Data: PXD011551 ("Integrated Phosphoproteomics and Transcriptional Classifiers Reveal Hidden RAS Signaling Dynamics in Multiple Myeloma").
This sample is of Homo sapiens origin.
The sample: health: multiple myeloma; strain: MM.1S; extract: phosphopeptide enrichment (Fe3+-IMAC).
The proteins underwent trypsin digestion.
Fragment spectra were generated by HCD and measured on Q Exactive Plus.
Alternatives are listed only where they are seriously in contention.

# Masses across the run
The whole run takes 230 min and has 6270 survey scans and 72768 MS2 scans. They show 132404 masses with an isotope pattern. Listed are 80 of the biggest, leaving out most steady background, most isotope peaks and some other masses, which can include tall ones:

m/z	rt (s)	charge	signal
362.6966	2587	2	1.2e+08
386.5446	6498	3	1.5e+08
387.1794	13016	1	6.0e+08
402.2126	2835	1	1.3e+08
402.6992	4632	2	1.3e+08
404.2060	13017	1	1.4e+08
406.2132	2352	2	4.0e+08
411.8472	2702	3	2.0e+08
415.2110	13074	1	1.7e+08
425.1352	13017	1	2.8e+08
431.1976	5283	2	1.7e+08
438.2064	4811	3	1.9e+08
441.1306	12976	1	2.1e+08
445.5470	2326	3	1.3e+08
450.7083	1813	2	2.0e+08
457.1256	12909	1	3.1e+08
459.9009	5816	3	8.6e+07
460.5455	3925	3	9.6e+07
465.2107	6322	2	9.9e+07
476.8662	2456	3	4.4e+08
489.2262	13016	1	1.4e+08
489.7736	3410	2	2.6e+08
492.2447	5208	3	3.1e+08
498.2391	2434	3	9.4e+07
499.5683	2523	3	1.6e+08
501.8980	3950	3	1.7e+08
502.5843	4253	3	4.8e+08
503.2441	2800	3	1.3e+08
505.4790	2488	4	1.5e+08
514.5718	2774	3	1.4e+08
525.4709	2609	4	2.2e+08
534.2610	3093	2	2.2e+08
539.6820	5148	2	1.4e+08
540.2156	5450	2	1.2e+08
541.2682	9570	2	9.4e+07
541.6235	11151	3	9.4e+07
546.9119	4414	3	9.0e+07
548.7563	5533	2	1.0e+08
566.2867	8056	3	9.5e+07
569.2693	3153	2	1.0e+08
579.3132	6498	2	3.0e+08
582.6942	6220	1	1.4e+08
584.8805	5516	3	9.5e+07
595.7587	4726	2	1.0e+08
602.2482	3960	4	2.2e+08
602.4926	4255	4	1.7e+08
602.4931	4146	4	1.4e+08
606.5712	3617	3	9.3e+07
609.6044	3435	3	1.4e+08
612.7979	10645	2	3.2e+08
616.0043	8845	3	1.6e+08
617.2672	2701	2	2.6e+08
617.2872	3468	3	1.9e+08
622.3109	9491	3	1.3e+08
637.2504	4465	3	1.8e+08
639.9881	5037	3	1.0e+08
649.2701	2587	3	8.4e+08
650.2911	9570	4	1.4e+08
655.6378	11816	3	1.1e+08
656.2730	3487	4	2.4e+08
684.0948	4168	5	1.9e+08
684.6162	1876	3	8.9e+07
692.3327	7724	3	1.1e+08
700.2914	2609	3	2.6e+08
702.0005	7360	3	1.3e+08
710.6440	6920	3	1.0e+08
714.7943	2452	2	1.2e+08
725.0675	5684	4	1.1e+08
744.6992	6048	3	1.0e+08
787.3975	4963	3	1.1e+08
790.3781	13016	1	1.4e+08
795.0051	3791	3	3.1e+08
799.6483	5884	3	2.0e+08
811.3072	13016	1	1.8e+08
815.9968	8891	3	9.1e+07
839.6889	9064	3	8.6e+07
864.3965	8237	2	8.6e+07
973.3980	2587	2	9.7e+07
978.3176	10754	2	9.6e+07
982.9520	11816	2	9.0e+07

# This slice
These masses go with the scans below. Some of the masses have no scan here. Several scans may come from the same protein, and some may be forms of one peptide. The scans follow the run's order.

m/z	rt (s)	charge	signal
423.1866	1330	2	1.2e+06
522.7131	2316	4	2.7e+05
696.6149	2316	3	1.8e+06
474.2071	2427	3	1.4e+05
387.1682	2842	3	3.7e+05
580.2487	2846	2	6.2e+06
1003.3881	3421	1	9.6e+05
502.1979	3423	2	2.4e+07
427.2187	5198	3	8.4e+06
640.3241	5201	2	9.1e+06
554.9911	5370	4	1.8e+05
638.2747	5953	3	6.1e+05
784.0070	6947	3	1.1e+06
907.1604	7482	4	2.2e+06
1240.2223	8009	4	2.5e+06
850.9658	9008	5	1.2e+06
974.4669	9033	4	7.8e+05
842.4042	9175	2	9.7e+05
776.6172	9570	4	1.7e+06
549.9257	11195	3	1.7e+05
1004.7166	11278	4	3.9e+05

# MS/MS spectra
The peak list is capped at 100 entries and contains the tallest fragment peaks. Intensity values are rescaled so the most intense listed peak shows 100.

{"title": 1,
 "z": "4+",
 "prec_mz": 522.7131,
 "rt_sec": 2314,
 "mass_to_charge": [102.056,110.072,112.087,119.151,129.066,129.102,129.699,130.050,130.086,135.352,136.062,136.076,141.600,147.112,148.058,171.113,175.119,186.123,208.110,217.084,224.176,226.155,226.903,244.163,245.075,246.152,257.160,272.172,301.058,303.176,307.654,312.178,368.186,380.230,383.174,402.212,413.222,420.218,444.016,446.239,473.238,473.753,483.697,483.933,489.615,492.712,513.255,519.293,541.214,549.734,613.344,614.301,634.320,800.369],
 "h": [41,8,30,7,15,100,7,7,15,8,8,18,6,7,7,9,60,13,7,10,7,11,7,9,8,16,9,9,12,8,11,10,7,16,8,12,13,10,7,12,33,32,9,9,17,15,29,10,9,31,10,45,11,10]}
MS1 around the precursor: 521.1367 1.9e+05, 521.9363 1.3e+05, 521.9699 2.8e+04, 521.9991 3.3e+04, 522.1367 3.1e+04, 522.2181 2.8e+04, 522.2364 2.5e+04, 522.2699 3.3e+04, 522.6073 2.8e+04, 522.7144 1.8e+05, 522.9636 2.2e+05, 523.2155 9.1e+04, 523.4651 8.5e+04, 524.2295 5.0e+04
Candidates:
* AGKYVDEENS[Phospho]DGETSNHR - 99%
From: Protein KRI1 homolog (KRI1, Q8N9T8)
Peak annotations: 175.119 -> y1, 312.178 -> y2, 513.255 -> y4, 614.301 -> y5, 307.654 -> y5^2+, 800.369 -> y7, 129.066 -> b2, 257.160 -> b3, 519.293 -> b5, 634.320 -> b6, 492.712 -> y9-H3PO4^2+, 549.734 -> y10-H3PO4^2+, 402.212 -> b4-H2O, 102.056 -> Imm-E, 110.072 -> Imm-H, 112.087 -> Imm-R-NH3, 136.076 -> Imm-Y

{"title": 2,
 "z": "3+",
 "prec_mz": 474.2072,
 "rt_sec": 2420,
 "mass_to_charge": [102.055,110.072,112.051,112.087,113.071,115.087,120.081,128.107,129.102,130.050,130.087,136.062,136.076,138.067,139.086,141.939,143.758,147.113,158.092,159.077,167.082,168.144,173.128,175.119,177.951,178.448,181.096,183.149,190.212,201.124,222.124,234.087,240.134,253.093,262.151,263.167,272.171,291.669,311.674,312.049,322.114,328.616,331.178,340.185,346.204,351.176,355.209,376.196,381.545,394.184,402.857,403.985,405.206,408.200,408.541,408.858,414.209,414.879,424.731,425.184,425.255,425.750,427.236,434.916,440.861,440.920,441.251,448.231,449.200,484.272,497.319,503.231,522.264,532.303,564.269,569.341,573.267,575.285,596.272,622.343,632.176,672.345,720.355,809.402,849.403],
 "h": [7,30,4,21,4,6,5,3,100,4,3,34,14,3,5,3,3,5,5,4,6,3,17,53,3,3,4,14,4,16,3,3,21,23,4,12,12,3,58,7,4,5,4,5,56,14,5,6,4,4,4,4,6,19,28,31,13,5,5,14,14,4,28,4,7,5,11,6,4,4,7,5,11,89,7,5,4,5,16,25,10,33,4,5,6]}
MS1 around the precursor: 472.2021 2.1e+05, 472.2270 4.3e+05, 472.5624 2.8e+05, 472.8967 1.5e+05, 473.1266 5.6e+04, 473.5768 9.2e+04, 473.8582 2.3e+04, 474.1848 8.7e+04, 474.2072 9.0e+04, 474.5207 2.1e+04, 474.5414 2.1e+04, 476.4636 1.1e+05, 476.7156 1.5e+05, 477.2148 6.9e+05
Candidates:
* ISS[Phospho]PM[Oxidation]HPSAGGQR - 85%
From: Transcription elongation factor SPT5 (SUPT5H, O00267)
Peak annotations: 175.119 -> y1, 575.285 -> y6, 672.345 -> y7, 809.402 -> y8, 405.206 -> y8^2+, 201.124 -> b2, 158.092 -> y1-NH3, 173.128 -> a2, 110.072 -> Imm-H, 112.087 -> Imm-R-NH3

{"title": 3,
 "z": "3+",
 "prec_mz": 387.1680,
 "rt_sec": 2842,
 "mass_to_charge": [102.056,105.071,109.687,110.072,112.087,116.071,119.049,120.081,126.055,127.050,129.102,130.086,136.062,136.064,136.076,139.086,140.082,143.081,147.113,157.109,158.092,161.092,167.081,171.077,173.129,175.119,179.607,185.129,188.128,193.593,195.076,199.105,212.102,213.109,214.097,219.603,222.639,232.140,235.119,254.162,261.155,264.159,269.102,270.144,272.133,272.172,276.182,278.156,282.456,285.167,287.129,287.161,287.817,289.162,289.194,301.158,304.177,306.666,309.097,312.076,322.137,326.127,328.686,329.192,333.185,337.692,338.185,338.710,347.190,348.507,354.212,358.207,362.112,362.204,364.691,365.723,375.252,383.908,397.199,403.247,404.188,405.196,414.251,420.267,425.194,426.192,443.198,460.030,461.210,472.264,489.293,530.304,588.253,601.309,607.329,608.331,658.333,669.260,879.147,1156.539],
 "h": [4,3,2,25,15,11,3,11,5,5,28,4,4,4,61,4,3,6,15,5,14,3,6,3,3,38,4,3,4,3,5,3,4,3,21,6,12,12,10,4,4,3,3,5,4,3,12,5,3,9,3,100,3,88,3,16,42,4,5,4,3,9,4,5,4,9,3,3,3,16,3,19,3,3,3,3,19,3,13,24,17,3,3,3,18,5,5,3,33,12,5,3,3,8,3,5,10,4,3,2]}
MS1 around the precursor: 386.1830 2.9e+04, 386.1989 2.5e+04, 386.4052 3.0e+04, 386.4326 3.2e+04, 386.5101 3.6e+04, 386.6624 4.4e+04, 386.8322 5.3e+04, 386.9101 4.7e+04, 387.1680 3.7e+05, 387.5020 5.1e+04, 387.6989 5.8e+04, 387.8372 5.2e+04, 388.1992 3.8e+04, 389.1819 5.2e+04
Candidates:
* RFVS[Phospho]EGDGGR - 99%
From: Programmed cell death protein 4 (PDCD4, Q53EL6)
Peak annotations: 175.119 -> y1, 232.140 -> y2, 289.162 -> y3, 404.188 -> y4, 461.210 -> y5, 304.177 -> b2, 403.247 -> b3, 157.109 -> y1-H2O, 158.092 -> y1-NH3, 272.133 -> y3-NH3, 193.593 -> y4-H2O^2+, 443.198 -> y5-H2O, 472.264 -> b4-H3PO4, 601.309 -> b5-H3PO4, 301.158 -> b5-H3PO4^2+, 658.333 -> b6-H3PO4, 276.182 -> a2, 375.252 -> a3, 102.056 -> Imm-E, 112.087 -> Imm-R-NH3, 120.081 -> Imm-F

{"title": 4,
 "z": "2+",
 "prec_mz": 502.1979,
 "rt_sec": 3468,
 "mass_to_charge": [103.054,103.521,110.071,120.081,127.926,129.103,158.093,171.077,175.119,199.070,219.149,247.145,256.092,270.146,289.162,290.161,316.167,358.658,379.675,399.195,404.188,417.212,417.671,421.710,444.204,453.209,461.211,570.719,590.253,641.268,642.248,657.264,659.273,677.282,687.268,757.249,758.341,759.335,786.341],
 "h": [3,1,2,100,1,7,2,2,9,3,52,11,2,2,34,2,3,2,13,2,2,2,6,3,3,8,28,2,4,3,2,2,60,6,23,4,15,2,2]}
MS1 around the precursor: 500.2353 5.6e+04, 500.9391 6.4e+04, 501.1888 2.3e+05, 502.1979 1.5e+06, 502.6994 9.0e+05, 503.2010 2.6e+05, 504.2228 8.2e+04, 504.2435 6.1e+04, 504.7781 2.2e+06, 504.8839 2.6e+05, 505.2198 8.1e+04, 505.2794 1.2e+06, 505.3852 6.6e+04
Compared with scan 3, this peptide measures about 156.10 Da lighter. Shared peaks include that scan's y1, y3, y4 and y5. Moved by the same mass: scan 3's b3 to 247.145 (b2 here).
Candidates:
* FVS[Phospho]EGDGGR - 99%
From: Programmed cell death protein 4 (PDCD4, Q53EL6)
Peak annotations: 175.119 -> y1, 289.162 -> y3, 404.188 -> y4, 461.211 -> y5, 590.253 -> y6, 757.249 -> y7, 247.145 -> b2, 158.093 -> y1-NH3, 659.273 -> y7-H3PO4, 758.341 -> y8-H3PO4, 379.675 -> y8-H3PO4^2+, 316.167 -> b3-H3PO4, 219.149 -> a2, 453.209 -> p-H3PO4^2+, 120.081 -> Imm-F

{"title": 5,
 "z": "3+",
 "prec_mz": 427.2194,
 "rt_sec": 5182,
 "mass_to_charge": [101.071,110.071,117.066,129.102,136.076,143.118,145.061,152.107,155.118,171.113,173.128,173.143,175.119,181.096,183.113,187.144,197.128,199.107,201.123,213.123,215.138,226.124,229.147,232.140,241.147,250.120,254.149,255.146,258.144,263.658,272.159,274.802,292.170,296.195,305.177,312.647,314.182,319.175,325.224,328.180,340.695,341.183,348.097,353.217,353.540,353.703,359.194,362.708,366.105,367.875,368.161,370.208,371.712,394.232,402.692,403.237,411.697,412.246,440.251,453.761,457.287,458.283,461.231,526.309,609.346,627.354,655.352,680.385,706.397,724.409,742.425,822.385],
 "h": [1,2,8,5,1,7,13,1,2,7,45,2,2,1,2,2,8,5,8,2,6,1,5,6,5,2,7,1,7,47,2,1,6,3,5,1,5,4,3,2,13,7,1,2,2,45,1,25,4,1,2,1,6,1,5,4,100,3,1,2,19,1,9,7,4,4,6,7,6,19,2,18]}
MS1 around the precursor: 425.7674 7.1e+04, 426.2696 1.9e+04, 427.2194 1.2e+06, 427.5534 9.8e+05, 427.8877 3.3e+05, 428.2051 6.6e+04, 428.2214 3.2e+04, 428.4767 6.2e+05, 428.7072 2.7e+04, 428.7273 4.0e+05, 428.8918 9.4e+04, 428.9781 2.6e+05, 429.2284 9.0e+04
Candidates:
* SGLTVPTS[Phospho]PKGR - 99%
From: Programmed cell death protein 4 (PDCD4, Q53EL6)
Peak annotations: 175.119 -> y1, 232.140 -> y2, 457.287 -> y4, 229.147 -> y4^2+, 312.647 -> y5^2+, 822.385 -> y7, 411.697 -> y7^2+, 461.231 -> y8^2+, 145.061 -> b2, 258.144 -> b3, 359.194 -> b4, 526.309 -> y5-H3PO4, 263.658 -> y5-H3PO4^2+, 627.354 -> y6-H3PO4, 314.182 -> y6-H3PO4^2+, 724.409 -> y7-H3PO4, 362.708 -> y7-H3PO4^2+, 402.692 -> y7-H2O^2+, 412.246 -> y8-H3PO4^2+, 341.183 -> b4-H2O, 440.251 -> b5-H2O, 117.066 -> a2, 143.118 -> internal GL-CO, 171.113 -> internal GL, 173.128 -> internal TV-CO, 181.096 -> internal PT-H2O, 183.113 -> internal TV-H2O, 187.144 -> internal LT-CO, 197.128 -> internal VP, 199.107 -> internal PT, 201.123 -> internal TV, 215.138 -> internal LT, 254.149 -> internal GLT-H2O, 272.159 -> internal GLT, 348.097 -> internal PTS[Phospho]-H2O, 366.105 -> internal PTS[Phospho]

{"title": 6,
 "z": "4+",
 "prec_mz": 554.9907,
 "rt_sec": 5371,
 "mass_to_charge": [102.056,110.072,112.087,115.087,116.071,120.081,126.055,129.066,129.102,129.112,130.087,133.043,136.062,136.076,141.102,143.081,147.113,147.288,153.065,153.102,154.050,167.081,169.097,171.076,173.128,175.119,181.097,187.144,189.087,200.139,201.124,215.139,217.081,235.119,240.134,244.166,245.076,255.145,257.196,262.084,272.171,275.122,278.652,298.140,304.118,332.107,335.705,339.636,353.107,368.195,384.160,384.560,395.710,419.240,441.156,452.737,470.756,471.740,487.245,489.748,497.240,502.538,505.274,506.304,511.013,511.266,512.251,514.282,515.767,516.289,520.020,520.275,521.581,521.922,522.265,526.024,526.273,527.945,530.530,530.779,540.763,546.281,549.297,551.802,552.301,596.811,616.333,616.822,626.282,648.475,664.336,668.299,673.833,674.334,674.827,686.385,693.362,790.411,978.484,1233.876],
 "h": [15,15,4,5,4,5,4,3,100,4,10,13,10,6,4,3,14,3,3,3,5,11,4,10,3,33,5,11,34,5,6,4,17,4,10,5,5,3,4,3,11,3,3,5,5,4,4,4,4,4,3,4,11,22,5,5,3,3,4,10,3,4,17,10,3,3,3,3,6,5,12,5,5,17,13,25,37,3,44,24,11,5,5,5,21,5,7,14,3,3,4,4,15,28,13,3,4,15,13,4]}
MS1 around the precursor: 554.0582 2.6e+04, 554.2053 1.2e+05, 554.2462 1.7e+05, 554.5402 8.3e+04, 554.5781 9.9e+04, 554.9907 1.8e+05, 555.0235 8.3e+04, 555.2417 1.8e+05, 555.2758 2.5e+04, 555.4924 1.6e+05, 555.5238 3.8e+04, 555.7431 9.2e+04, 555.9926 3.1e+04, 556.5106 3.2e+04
Candidates:
* S[Phospho]HSM[Oxidation]PSAAC[Carbamidomethyl]TISTPHHPFR - 70%
* SHS[Phospho]M[Oxidation]PSAAC[Carbamidomethyl]TISTPHHPFR - 20%
* SHSM[Oxidation]PS[Phospho]AAC[Carbamidomethyl]TISTPHHPFR - 5%
From: Transcription factor HIVEP3 (HIVEP3, Q5T1R4)
Peak annotations for the leading candidate: 175.119 -> y1, 419.240 -> y3, 278.652 -> y4^2+, 693.362 -> y5, 790.411 -> y6, 395.710 -> y6^2+, 978.484 -> y8, 489.748 -> y8^2+, 546.281 -> y9^2+, 596.811 -> y10^2+, 441.156 -> b4-H3PO4, 353.107 -> b6-H2O^2+, 384.160 -> b8-H3PO4^2+, 110.072 -> Imm-H, 112.087 -> Imm-R-NH3, 120.081 -> Imm-F, 129.112 -> Imm-R, 133.043 -> Imm-C(cam)

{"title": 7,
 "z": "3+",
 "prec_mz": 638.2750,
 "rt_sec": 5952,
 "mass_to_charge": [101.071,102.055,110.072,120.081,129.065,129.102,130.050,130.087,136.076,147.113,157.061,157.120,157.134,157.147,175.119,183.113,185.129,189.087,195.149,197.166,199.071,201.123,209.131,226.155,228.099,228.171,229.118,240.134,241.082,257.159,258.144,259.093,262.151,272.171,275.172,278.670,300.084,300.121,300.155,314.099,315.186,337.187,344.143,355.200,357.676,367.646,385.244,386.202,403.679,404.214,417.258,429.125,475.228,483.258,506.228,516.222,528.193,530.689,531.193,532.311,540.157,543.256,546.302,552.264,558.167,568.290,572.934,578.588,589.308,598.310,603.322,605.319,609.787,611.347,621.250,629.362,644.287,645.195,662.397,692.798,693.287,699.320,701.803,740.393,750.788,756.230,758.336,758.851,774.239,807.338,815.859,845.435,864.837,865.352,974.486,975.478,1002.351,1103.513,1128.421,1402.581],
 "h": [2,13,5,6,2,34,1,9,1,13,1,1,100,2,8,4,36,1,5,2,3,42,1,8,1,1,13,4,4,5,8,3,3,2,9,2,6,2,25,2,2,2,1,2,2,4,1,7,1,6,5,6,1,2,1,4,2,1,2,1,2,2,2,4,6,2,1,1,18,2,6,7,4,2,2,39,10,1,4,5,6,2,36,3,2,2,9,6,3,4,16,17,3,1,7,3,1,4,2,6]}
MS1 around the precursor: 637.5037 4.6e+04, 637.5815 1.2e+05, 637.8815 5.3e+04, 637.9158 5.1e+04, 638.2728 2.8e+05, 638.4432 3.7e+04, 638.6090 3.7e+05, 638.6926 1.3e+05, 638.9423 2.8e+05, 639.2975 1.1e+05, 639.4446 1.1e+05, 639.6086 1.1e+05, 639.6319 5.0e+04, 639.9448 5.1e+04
Candidates:
* ALDIDS[Phospho]DEESEPKEQK - 99%
From: Rho guanine nucleotide exchange factor 26 (ARHGEF26, Q96DR7)
Peak annotations: 147.113 -> y1, 275.172 -> y2, 404.214 -> y3, 532.311 -> y4, 629.362 -> y5, 315.186 -> y5^2+, 845.435 -> y7, 974.486 -> y8, 1103.513 -> y9, 552.264 -> y9^2+, 609.787 -> y10^2+, 693.287 -> y11^2+, 750.788 -> y12^2+, 807.338 -> y13^2+, 864.837 -> y14^2+, 185.129 -> b2, 300.155 -> b3, 129.102 -> y1-H2O, 130.087 -> y1-NH3, 257.159 -> y2-H2O, 258.144 -> y2-NH3, 386.202 -> y3-H2O, 611.347 -> y5-H2O, 740.393 -> y6-H2O, 543.256 -> y9-H2O^2+, 644.287 -> y11-H3PO4^2+, 1402.581 -> y12-H3PO4, 701.803 -> y12-H3PO4^2+, 758.336 -> y13-H3PO4^2+, 815.859 -> y14-H3PO4^2+, 157.134 -> a2, 201.123 -> internal LD-CO, 226.155 -> internal PK, 229.118 -> internal LD, 241.082 -> internal EE-H2O, 259.093 -> internal EE, 337.187 -> internal EPK-H2O, 344.143 -> internal DID, 355.200 -> internal EPK, 483.258 -> internal PKEQ, 101.071 -> Imm-Q, 102.055 -> Imm-E

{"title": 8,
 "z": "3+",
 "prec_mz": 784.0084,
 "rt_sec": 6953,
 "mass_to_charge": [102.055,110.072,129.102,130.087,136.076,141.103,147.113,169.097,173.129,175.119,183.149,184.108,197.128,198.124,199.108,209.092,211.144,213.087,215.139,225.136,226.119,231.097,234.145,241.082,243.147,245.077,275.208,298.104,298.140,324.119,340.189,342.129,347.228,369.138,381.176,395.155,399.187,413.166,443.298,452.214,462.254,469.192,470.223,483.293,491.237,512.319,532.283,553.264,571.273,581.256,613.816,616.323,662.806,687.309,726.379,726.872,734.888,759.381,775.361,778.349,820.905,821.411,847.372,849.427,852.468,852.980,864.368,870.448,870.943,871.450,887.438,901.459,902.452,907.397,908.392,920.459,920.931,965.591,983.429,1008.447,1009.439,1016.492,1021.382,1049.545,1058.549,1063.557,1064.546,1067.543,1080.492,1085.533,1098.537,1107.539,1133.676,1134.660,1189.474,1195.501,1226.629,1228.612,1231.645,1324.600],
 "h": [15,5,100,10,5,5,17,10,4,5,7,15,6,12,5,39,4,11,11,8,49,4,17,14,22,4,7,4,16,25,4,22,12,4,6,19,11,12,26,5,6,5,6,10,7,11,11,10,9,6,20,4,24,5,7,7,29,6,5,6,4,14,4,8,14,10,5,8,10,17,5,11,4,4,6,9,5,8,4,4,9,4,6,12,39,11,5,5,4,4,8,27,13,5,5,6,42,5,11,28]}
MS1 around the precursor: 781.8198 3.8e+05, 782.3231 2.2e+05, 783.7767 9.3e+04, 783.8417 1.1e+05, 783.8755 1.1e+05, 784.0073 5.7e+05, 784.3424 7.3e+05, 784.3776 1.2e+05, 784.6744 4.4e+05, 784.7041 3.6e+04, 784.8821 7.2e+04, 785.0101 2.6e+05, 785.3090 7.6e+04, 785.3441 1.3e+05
Candidates: unknown

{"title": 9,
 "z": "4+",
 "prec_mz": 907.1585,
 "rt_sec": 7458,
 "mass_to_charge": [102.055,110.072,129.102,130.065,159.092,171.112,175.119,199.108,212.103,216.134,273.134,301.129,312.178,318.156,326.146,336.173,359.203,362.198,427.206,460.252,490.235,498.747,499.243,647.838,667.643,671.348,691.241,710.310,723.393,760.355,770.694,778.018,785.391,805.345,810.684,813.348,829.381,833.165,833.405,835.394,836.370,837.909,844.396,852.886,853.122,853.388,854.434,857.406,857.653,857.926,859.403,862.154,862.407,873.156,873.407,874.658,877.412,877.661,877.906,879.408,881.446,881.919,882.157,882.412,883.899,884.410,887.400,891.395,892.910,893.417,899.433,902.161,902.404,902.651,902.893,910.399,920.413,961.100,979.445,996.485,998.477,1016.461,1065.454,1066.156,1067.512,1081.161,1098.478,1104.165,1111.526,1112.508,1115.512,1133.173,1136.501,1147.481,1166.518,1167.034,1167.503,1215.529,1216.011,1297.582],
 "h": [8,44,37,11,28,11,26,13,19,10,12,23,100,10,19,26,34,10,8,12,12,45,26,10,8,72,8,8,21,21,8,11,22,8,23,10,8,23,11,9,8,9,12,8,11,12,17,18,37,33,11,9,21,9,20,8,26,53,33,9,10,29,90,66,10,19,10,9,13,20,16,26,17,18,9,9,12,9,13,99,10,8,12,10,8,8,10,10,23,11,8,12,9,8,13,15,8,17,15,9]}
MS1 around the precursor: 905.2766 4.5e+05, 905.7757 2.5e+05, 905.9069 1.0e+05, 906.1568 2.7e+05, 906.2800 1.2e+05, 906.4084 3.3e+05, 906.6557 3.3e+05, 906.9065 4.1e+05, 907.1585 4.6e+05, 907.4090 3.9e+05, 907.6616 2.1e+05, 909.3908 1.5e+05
Candidates:
* TPHYGSQT[Phospho]PLHDGSRTPAQSGAWDPNNPNTPSR selected as M+2 - 55%
* TPHYGS[Phospho]QTPLHDGSRTPAQSGAWDPNNPNTPSR selected as M+2 - 20%
* T[Phospho]PHYGSQTPLHDGSRTPAQSGAWDPNNPNTPSR selected as M+2 - 10%
From: Transcription elongation factor SPT5 (SUPT5H, O00267)
Peak annotations for the leading candidate: 175.119 -> y1, 359.203 -> y3, 460.252 -> y4, 671.348 -> y6, 785.391 -> y7, 899.433 -> y8, 996.485 -> y9, 498.747 -> y9^2+, 1297.582 -> y11, 199.108 -> b2, 882.412 -> y8-NH3, 490.235 -> y9-NH3^2+, 318.156 -> b3-H2O, 859.403 -> b16-H3PO4^2+, 171.112 -> a2, 882.157 -> p-H3PO4^4+, 902.161 -> p-H2O^4+, 902.404 -> p-NH3^4+, 326.146 -> internal PNN, 110.072 -> Imm-H, 159.092 -> Imm-W, 902.651 -> p-NH3^4+ M+1

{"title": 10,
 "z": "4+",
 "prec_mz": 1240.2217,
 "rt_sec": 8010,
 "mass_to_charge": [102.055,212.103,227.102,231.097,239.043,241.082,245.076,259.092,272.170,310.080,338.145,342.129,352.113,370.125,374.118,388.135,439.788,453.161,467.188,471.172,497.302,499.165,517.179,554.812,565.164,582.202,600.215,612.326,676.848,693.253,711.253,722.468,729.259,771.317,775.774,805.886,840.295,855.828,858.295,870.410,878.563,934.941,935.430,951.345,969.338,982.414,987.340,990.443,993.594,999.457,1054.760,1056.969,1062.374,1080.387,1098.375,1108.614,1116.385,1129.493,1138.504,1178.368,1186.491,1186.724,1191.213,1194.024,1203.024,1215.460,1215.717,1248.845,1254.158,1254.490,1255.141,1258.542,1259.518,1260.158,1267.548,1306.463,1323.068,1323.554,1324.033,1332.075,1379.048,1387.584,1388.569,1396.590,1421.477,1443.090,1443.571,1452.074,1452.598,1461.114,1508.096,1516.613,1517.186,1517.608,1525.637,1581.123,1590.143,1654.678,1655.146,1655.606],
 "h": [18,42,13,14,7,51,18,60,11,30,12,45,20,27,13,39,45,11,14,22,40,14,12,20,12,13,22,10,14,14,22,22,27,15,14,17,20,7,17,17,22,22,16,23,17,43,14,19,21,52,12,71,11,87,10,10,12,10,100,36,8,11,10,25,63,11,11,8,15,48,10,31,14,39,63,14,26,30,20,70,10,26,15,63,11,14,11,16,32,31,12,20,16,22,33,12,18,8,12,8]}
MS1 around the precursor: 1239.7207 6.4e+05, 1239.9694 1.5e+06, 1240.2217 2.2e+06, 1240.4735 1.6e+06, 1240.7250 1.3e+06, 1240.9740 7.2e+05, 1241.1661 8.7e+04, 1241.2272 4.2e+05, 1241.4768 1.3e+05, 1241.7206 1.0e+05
Candidates:
* S[Phospho]AAGS[Phospho]EKEEEPEDEEEEEEEEEYDEEEEEEDDDRPPKKPR selected as M+2 - 99%
From: Transcription elongation factor SPT5 (SUPT5H, O00267)
Peak annotations: 272.170 -> y2, 722.468 -> y6, 878.563 -> y7, 439.788 -> y7^2+, 993.594 -> y8, 497.302 -> y8^2+, 1108.614 -> y9, 554.812 -> y9^2+, 612.326 -> y10^2+, 676.848 -> y11^2+, 805.886 -> y13^2+, 870.410 -> y14^2+, 934.941 -> y15^2+, 999.457 -> y16^2+, 1056.969 -> y17^2+, 1138.504 -> y18^2+, 1203.024 -> y19^2+, 1267.548 -> y20^2+, 1332.075 -> y21^2+, 1396.590 -> y22^2+, 1461.114 -> y23^2+, 1525.637 -> y24^2+, 1590.143 -> y25^2+, 1654.678 -> y26^2+, 1260.158 -> y30^3+, 239.043 -> b2, 310.080 -> b3, 1178.368 -> b10, 990.443 -> y16-H2O^2+, 1129.493 -> y18-H2O^2+, 1194.024 -> y19-H2O^2+, 1258.542 -> y20-H2O^2+, 1323.068 -> y21-H2O^2+, 1323.554 -> y21-NH3^2+, 1387.584 -> y22-H2O^2+, 1452.074 -> y23-H2O^2+, 1452.598 -> y23-NH3^2+, 1516.613 -> y24-H2O^2+, 1581.123 -> y25-H2O^2+, 212.103 -> b3-H3PO4, 565.164 -> b6-H3PO4, 693.253 -> b7-H3PO4, 951.345 -> b9-H3PO4, 1080.387 -> b10-H3PO4, 1306.463 -> b12-H3PO4, 711.253 -> b13-H3PO4^2+, 775.774 -> b14-H3PO4^2+, 840.295 -> b15-H3PO4^2+, 969.338 -> b17-H3PO4^2+, 1098.375 -> b19-H3PO4^2+, 227.102 -> internal EP, 231.097 -> internal EE-CO, 241.082 -> internal EE-H2O, 245.076 -> internal ED, 259.092 -> internal EE, 342.129 -> internal PED, 370.125 -> internal EEE-H2O, 374.118 -> internal EDE, 388.135 -> internal EEE, 471.172 -> internal EPED, 517.179 -> internal EEEE, 600.215 -> internal PEDEE, 729.259 -> internal PEDEEE, 102.055 -> Imm-E

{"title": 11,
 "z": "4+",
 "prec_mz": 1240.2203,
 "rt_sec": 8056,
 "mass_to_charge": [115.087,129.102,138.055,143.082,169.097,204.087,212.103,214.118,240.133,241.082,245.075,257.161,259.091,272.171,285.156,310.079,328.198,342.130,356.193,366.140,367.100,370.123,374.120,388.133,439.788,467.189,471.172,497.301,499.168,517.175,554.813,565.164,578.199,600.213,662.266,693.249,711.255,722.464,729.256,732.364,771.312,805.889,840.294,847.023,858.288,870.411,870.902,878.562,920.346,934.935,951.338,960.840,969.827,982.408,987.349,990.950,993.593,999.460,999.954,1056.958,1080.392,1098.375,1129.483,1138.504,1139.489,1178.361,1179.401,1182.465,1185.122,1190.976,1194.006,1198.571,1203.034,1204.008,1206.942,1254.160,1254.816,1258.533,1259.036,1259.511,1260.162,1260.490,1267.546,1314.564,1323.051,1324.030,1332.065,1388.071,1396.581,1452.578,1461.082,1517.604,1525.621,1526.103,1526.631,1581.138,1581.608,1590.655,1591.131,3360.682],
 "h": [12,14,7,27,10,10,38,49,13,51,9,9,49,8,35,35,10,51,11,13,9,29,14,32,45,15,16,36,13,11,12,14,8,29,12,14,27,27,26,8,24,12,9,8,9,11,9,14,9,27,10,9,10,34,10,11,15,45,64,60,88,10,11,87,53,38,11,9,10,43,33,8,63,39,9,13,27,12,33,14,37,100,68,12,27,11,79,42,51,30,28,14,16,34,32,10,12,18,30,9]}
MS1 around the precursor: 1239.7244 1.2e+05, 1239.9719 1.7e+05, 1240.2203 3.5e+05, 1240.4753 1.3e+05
Candidates:
* S[Phospho]AAGS[Phospho]EKEEEPEDEEEEEEEEEYDEEEEEEDDDRPPKKPR selected as M+2 - 99%
From: Transcription elongation factor SPT5 (SUPT5H, O00267)
Peak annotations: 272.171 -> y2, 722.464 -> y6, 878.562 -> y7, 439.788 -> y7^2+, 993.593 -> y8, 497.301 -> y8^2+, 554.813 -> y9^2+, 805.889 -> y13^2+, 870.411 -> y14^2+, 934.935 -> y15^2+, 999.460 -> y16^2+, 1056.958 -> y17^2+, 1138.504 -> y18^2+, 1203.034 -> y19^2+, 1267.546 -> y20^2+, 1332.065 -> y21^2+, 1396.581 -> y22^2+, 1461.082 -> y23^2+, 1525.621 -> y24^2+, 1260.162 -> y30^3+, 310.079 -> b3, 367.100 -> b4, 1178.361 -> b10, 732.364 -> y12-H2O^2+, 990.950 -> y16-NH3^2+, 1129.483 -> y18-H2O^2+, 1194.006 -> y19-H2O^2+, 1258.533 -> y20-H2O^2+, 1259.036 -> y20-NH3^2+, 1323.051 -> y21-H2O^2+, 1388.071 -> y22-NH3^2+, 1452.578 -> y23-NH3^2+, 1581.138 -> y25-H2O^2+, 1581.608 -> y25-NH3^2+, 212.103 -> b3-H3PO4, 565.164 -> b6-H3PO4, 693.249 -> b7-H3PO4, 951.338 -> b9-H3PO4, 1080.392 -> b10-H3PO4, 711.255 -> b13-H3PO4^2+, 840.294 -> b15-H3PO4^2+, 1098.375 -> b19-H3PO4^2+, 115.087 -> internal AA-CO, 143.082 -> internal AA, 241.082 -> internal EE-H2O, 245.075 -> internal ED, 259.091 -> internal EE, 342.130 -> internal PED, 370.123 -> internal EEE-H2O, 374.120 -> internal EDE, 388.133 -> internal EEE, 471.172 -> internal EPED, 517.175 -> internal EEEE, 600.213 -> internal PEDEE, 729.256 -> internal PEDEEE, 999.954 -> y16^2+ M+1, 1260.490 -> y30^3+ M+1

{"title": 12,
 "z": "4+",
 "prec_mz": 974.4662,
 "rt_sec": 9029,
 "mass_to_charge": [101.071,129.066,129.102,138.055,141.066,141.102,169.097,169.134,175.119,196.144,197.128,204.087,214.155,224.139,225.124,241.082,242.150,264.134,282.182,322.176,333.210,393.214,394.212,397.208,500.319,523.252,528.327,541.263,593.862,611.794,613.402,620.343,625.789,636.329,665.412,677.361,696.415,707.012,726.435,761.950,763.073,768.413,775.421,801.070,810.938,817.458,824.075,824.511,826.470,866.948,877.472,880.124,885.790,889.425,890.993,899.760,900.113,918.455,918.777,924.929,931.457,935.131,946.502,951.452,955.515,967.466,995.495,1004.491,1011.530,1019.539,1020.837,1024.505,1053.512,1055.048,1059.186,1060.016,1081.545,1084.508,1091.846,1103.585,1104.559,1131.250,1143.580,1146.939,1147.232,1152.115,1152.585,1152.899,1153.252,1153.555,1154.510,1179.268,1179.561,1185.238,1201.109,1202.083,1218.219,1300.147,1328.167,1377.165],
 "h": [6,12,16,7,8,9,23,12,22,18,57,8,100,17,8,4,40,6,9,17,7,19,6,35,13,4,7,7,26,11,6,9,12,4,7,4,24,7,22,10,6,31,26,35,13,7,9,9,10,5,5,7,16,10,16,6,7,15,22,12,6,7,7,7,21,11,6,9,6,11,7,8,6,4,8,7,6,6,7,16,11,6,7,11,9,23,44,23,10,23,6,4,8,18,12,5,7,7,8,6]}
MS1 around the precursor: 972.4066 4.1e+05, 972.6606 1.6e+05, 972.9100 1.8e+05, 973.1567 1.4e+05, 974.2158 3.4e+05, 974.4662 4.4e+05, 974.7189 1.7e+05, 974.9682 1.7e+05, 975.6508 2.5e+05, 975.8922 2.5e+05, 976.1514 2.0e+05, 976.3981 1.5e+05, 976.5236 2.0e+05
Candidates:
* QLPALDGSLM[Oxidation]GPES[Phospho]PPAQEEEAPVS[Phospho]PHKKPAPQKR selected as M+2 - 90%
* QLPALDGS[Phospho]LM[Oxidation]GPESPPAQEEEAPVS[Phospho]PHKKPAPQKR selected as M+2 - 10%
From: Protein KRI1 homolog (KRI1, Q8N9T8)
Peak annotations for the leading candidate: 175.119 -> y1, 528.327 -> y4, 696.415 -> y6, 824.511 -> y7, 593.862 -> y10^2+, 677.361 -> y11^2+, 775.421 -> y13^2+, 810.938 -> y14^2+, 1004.491 -> y17^2+, 1152.585 -> y20^2+, 1201.109 -> y21^2+, 801.070 -> y21^3+, 899.760 -> y23^3+, 242.150 -> b2, 726.435 -> y13-H3PO4^2+, 761.950 -> y14-H3PO4^2+, 826.470 -> y15-H3PO4^2+, 866.948 -> y15-NH3^2+, 890.993 -> y16-H3PO4^2+, 931.457 -> y16-NH3^2+, 955.515 -> y17-H3PO4^2+, 995.495 -> y17-H2O^2+, 1019.539 -> y18-H3PO4^2+, 1060.016 -> y18-NH3^2+, 1103.585 -> y20-H3PO4^2+, 1143.580 -> y20-H2O^2+, 1152.115 -> y21-H3PO4^2+, 1300.147 -> y23-H3PO4^2+, 1377.165 -> y25-H3PO4^2+, 224.139 -> b2-H2O, 225.124 -> b2-NH3, 322.176 -> b3-NH3, 393.214 -> b4-NH3, 620.343 -> b6-H2O, 877.472 -> b9-H2O, 1024.505 -> b10-H2O, 1081.545 -> b11-H2O, 1179.561 -> b12-NH3, 101.071 -> a1, 214.155 -> a2, 141.102 -> internal PA-CO, 169.097 -> internal PA, 169.134 -> internal PV-CO, 197.128 -> internal PV, 282.182 -> internal LPA, 397.208 -> internal PALD, 523.252 -> internal PPAQE, 541.263 -> internal PALDGS

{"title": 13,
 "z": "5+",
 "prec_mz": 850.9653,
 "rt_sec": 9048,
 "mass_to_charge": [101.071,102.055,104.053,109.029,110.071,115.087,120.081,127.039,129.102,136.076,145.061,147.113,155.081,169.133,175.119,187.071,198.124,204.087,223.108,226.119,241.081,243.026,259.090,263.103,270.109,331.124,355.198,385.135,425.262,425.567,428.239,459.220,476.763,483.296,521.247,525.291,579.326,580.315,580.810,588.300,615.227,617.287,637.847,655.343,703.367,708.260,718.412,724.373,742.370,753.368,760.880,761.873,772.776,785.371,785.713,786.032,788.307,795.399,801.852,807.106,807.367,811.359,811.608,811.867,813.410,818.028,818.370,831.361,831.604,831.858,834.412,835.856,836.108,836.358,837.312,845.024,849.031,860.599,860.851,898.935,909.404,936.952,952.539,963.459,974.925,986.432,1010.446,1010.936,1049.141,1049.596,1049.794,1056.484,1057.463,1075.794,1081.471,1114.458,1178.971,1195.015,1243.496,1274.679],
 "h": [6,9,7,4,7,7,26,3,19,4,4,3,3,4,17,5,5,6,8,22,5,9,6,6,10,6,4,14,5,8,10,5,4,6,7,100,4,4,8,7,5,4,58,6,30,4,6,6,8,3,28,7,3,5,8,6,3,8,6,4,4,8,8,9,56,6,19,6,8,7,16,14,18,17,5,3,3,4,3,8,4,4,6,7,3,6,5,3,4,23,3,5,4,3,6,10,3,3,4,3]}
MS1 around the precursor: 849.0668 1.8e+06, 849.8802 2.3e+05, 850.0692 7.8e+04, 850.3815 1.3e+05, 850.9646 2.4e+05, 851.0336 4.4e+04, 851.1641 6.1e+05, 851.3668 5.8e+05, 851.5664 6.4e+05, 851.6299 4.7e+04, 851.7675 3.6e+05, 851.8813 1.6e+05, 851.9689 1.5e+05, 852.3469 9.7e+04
Candidates:
* GSGEKPVSAPGDDTES[Phospho]LHS[Phospho]QGEEEFDMPQPPHGHVLHR - 45%
* GSGEKPVSAPGDDT[Phospho]ESLHS[Phospho]QGEEEFDMPQPPHGHVLHR - 30%
* GSGEKPVSAPGDDT[Phospho]ES[Phospho]LHSQGEEEFDMPQPPHGHVLHR - 25%
From: TP53-binding protein 1 (TP53BP1, Q12888)
Peak annotations for the leading candidate: 175.119 -> y1, 425.262 -> y3, 718.412 -> y6, 428.239 -> y7^2+, 476.763 -> y8^2+, 525.291 -> y9^2+, 1274.679 -> y11, 637.847 -> y11^2+, 425.567 -> y11^3+, 703.367 -> y12^2+, 760.880 -> y13^2+, 834.412 -> y14^2+, 898.935 -> y15^2+, 963.459 -> y16^2+, 1056.484 -> y18^2+, 1114.458 -> y28^3+, 145.061 -> b2, 331.124 -> b4, 459.220 -> b5, 655.343 -> b7, 742.370 -> b8, 813.410 -> b9, 580.810 -> y10-NH3^2+, 1195.015 -> y20-H2O^2+, 795.399 -> b9-H2O, 1178.971 -> b23-H3PO4^2+, 1243.496 -> b24-H3PO4^2+, 831.361 -> p-H3PO4^5+, 155.081 -> internal PG, 187.071 -> internal GE, 198.124 -> internal PQ-CO, 226.119 -> internal PQ, 263.103 -> internal FD, 270.109 -> internal PGD, 355.198 -> internal EKP, 385.135 -> internal PGDD, 615.227 -> internal PGDDTE, 101.071 -> Imm-Q, 102.055 -> Imm-E, 104.053 -> Imm-M, 110.071 -> Imm-H, 120.081 -> Imm-F

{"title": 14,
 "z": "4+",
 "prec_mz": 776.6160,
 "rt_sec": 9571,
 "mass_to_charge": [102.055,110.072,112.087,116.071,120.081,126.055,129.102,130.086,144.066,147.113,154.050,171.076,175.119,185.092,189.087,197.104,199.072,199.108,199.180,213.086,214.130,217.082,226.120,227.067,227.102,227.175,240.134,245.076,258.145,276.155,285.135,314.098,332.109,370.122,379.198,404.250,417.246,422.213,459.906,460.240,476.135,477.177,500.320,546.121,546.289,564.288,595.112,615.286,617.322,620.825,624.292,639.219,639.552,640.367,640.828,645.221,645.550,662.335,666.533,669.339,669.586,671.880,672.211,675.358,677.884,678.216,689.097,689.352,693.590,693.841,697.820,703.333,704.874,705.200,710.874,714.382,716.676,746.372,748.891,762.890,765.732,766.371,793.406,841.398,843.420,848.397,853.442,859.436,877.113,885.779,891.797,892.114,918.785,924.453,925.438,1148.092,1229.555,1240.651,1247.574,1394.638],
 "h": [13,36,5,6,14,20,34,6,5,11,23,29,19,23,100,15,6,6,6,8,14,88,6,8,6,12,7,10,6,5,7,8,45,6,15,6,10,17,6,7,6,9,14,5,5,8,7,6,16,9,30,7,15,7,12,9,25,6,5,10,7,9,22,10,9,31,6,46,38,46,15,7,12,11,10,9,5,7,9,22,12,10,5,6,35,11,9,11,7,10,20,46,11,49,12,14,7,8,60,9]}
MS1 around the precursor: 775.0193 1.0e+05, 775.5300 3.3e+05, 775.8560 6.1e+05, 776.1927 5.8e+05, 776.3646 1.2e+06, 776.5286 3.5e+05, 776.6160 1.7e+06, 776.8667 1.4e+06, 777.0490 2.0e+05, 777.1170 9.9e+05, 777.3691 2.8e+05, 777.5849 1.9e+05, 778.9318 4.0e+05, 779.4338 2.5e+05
Candidates:
* SEDPPTT[Phospho]PIRGNLLHFPSSQGEEEKEK selected as M+1 - 75%
* SEDPPT[Phospho]TPIRGNLLHFPSSQGEEEKEK selected as M+1 - 15%
From: TP53-binding protein 1 (TP53BP1, Q12888)
Peak annotations for the leading candidate: 147.113 -> y1, 276.155 -> y2, 404.250 -> y3, 662.335 -> y5, 848.397 -> y7, 1247.574 -> y11, 624.292 -> y11^2+, 1394.638 -> y12, 697.820 -> y12^2+, 1148.092 -> y20^2+, 765.732 -> y20^3+, 924.453 -> y24^3+, 693.590 -> y24^4+, 217.082 -> b2, 332.109 -> b3, 129.102 -> y1-H2O, 130.086 -> y1-NH3, 258.145 -> y2-H2O, 1229.555 -> y11-H2O, 615.286 -> y11-H2O^2+, 199.072 -> b2-H2O, 314.098 -> b3-H2O, 189.087 -> a2, 477.177 -> internal PPTT[Phospho], 102.055 -> Imm-E, 110.072 -> Imm-H, 112.087 -> Imm-R-NH3, 120.081 -> Imm-F, 693.841 -> y24^4+ M+1

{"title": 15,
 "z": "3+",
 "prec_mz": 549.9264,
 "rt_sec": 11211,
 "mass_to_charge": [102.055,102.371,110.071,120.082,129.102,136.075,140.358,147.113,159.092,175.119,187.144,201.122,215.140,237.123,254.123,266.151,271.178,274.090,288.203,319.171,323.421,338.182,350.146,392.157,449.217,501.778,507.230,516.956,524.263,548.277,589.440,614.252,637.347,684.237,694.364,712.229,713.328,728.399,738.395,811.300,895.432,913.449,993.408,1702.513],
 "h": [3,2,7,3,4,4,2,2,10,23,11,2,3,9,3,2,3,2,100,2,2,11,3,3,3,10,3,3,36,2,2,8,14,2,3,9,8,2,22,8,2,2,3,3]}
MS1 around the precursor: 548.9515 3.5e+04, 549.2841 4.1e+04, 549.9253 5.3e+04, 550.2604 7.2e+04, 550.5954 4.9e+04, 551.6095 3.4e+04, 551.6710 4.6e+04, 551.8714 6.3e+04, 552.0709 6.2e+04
Candidates:
* TYT[Phospho]HEVVTLWYR - 80%
* T[Phospho]YTHEVVTLWYR - 20%
From: Cyclin-dependent kinase 2 (CDK2, P24941) (or a close relative)
Peak annotations for the leading candidate: 175.119 -> y1, 338.182 -> y2, 524.263 -> y3, 637.347 -> y4, 319.171 -> y4^2+, 738.395 -> y5, 712.229 -> b5, 811.300 -> b6, 507.230 -> y3-NH3, 254.123 -> y3-NH3^2+, 614.252 -> b5-H3PO4, 713.328 -> b6-H3PO4, 913.449 -> b8-H3PO4, 993.408 -> b8-H2O, 237.123 -> a2, 684.237 -> a5, 187.144 -> internal TL-CO, 201.122 -> internal VT, 215.140 -> internal TL, 102.055 -> Imm-E, 110.071 -> Imm-H, 136.075 -> Imm-Y, 159.092 -> Imm-W

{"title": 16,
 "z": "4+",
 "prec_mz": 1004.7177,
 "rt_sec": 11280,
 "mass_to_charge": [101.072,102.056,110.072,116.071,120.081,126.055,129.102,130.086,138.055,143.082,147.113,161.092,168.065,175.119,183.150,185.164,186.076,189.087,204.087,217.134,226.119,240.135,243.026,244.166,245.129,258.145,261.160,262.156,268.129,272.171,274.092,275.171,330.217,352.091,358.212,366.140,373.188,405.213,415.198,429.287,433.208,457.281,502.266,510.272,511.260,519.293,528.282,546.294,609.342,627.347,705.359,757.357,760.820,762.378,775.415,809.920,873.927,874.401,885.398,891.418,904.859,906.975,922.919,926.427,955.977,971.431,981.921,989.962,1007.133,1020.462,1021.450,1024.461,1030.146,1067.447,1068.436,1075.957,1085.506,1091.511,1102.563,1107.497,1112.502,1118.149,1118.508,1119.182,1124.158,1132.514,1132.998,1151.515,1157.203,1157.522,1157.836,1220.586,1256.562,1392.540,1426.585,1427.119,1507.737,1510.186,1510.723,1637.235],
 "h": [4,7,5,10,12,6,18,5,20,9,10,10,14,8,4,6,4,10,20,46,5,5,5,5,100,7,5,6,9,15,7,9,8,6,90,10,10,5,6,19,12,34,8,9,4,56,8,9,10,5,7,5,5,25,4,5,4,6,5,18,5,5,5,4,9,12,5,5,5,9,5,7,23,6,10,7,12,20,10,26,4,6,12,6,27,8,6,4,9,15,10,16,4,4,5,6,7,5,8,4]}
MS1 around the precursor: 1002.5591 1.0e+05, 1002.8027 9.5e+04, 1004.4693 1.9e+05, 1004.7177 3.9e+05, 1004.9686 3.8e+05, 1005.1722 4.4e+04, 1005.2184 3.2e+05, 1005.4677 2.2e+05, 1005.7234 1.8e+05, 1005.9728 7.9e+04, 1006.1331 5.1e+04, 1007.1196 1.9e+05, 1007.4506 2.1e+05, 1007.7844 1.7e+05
Candidates:
* STPFIVPSS[Phospho]PTEQEGRQDKPMDTSVLSEEGGEPFQK selected as M+1 - 60%
* STPFIVPS[Phospho]SPTEQEGRQDKPMDTSVLSEEGGEPFQK selected as M+1 - 15%
* STPFIVPSSPT[Phospho]EQEGRQDKPMDTSVLSEEGGEPFQK selected as M+1 - 5%
From: TP53-binding protein 1 (TP53BP1, Q12888)
Peak annotations for the leading candidate: 147.113 -> y1, 275.171 -> y2, 519.293 -> y4, 705.359 -> y6, 762.378 -> y7, 891.418 -> y8, 1020.462 -> y9, 1107.497 -> y10, 1220.586 -> y11, 1507.737 -> y14, 989.962 -> y18^2+, 1510.186 -> y27^2+, 1007.133 -> y27^3+, 1637.235 -> y29^2+, 1124.158 -> y30^3+, 1157.203 -> y31^3+, 189.087 -> b2, 433.208 -> b4, 546.294 -> b5, 129.102 -> y1-H2O, 130.086 -> y1-NH3, 405.213 -> y3-NH3, 502.266 -> y4-NH3, 874.401 -> y8-NH3, 268.129 -> b3-H2O, 415.198 -> b4-H2O, 528.282 -> b5-H2O, 627.347 -> b6-H2O, 161.092 -> a2, 258.145 -> a3, 352.091 -> internal PSS[Phospho], 358.212 -> internal PFI, 373.188 -> internal PFQ, 457.281 -> internal PFIV, 101.072 -> Imm-Q, 102.056 -> Imm-E, 120.081 -> Imm-F

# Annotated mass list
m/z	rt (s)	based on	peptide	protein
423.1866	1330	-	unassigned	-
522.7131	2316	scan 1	AGKYVDEENS[Phospho]DGETSNHR	KRI1
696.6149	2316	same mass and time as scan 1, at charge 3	AGKYVDEENS[Phospho]DGETSNHR	KRI1
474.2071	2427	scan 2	ISS[Phospho]PM[Oxidation]HPSAGGQR	SUPT5H
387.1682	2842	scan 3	RFVS[Phospho]EGDGGR	PDCD4
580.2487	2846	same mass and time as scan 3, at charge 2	RFVS[Phospho]EGDGGR	PDCD4
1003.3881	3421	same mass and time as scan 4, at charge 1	FVS[Phospho]EGDGGR	PDCD4
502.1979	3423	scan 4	FVS[Phospho]EGDGGR	PDCD4
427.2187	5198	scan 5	SGLTVPTS[Phospho]PKGR	PDCD4
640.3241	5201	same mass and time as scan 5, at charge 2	SGLTVPTS[Phospho]PKGR	PDCD4
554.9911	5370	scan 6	S[Phospho]HSM[Oxidation]PSAAC[Carbamidomethyl]TISTPHHPFR (site uncertain)	HIVEP3
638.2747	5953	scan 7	ALDIDS[Phospho]DEESEPKEQK	ARHGEF26
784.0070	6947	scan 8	unassigned	-
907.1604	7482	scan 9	TPHYGSQT[Phospho]PLHDGSRTPAQSGAWDPNNPNTPSR selected as M+2 (site uncertain)	SUPT5H
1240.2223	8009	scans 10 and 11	S[Phospho]AAGS[Phospho]EKEEEPEDEEEEEEEEEYDEEEEEEDDDRPPKKPR selected as M+2	SUPT5H
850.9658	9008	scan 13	GSGEKPVSAPGDDTES[Phospho]LHS[Phospho]QGEEEFDMPQPPHGHVLHR (site uncertain)	TP53BP1
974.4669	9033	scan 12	QLPALDGSLM[Oxidation]GPES[Phospho]PPAQEEEAPVS[Phospho]PHKKPAPQKR selected as M+2 (site uncertain)	KRI1
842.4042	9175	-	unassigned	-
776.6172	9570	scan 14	SEDPPTT[Phospho]PIRGNLLHFPSSQGEEEKEK selected as M+1 (site uncertain)	TP53BP1
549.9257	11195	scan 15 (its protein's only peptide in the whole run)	TYT[Phospho]HEVVTLWYR (site uncertain)	CDK2 (or a close relative) (rests on one peptide)
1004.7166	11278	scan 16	STPFIVPSS[Phospho]PTEQEGRQDKPMDTSVLSEEGGEPFQK selected as M+1 (site uncertain)	TP53BP1

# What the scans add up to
- Scans 1 and 12: 2 peptides of Protein KRI1 homolog (KRI1, Q8N9T8). These scans cover residues 127-144 and 615-649 of its 703 residues.
- Scans 2, 9, 10 and 11: 3 peptides of Transcription elongation factor SPT5 (SUPT5H, O00267). These scans cover residues 32-71, 669-681 and 799-831 of its 1087 residues.
- Scans 3, 4 and 5: 3 peptides of Programmed cell death protein 4 (PDCD4, Q53EL6). These scans cover residues 87-98 and 454-463 of its 469 residues.
- Scans 13, 14 and 16: 3 peptides of TP53-binding protein 1 (TP53BP1, Q12888). These scans cover residues 372-407, 1050-1076 and 1201-1238 of its 1972 residues.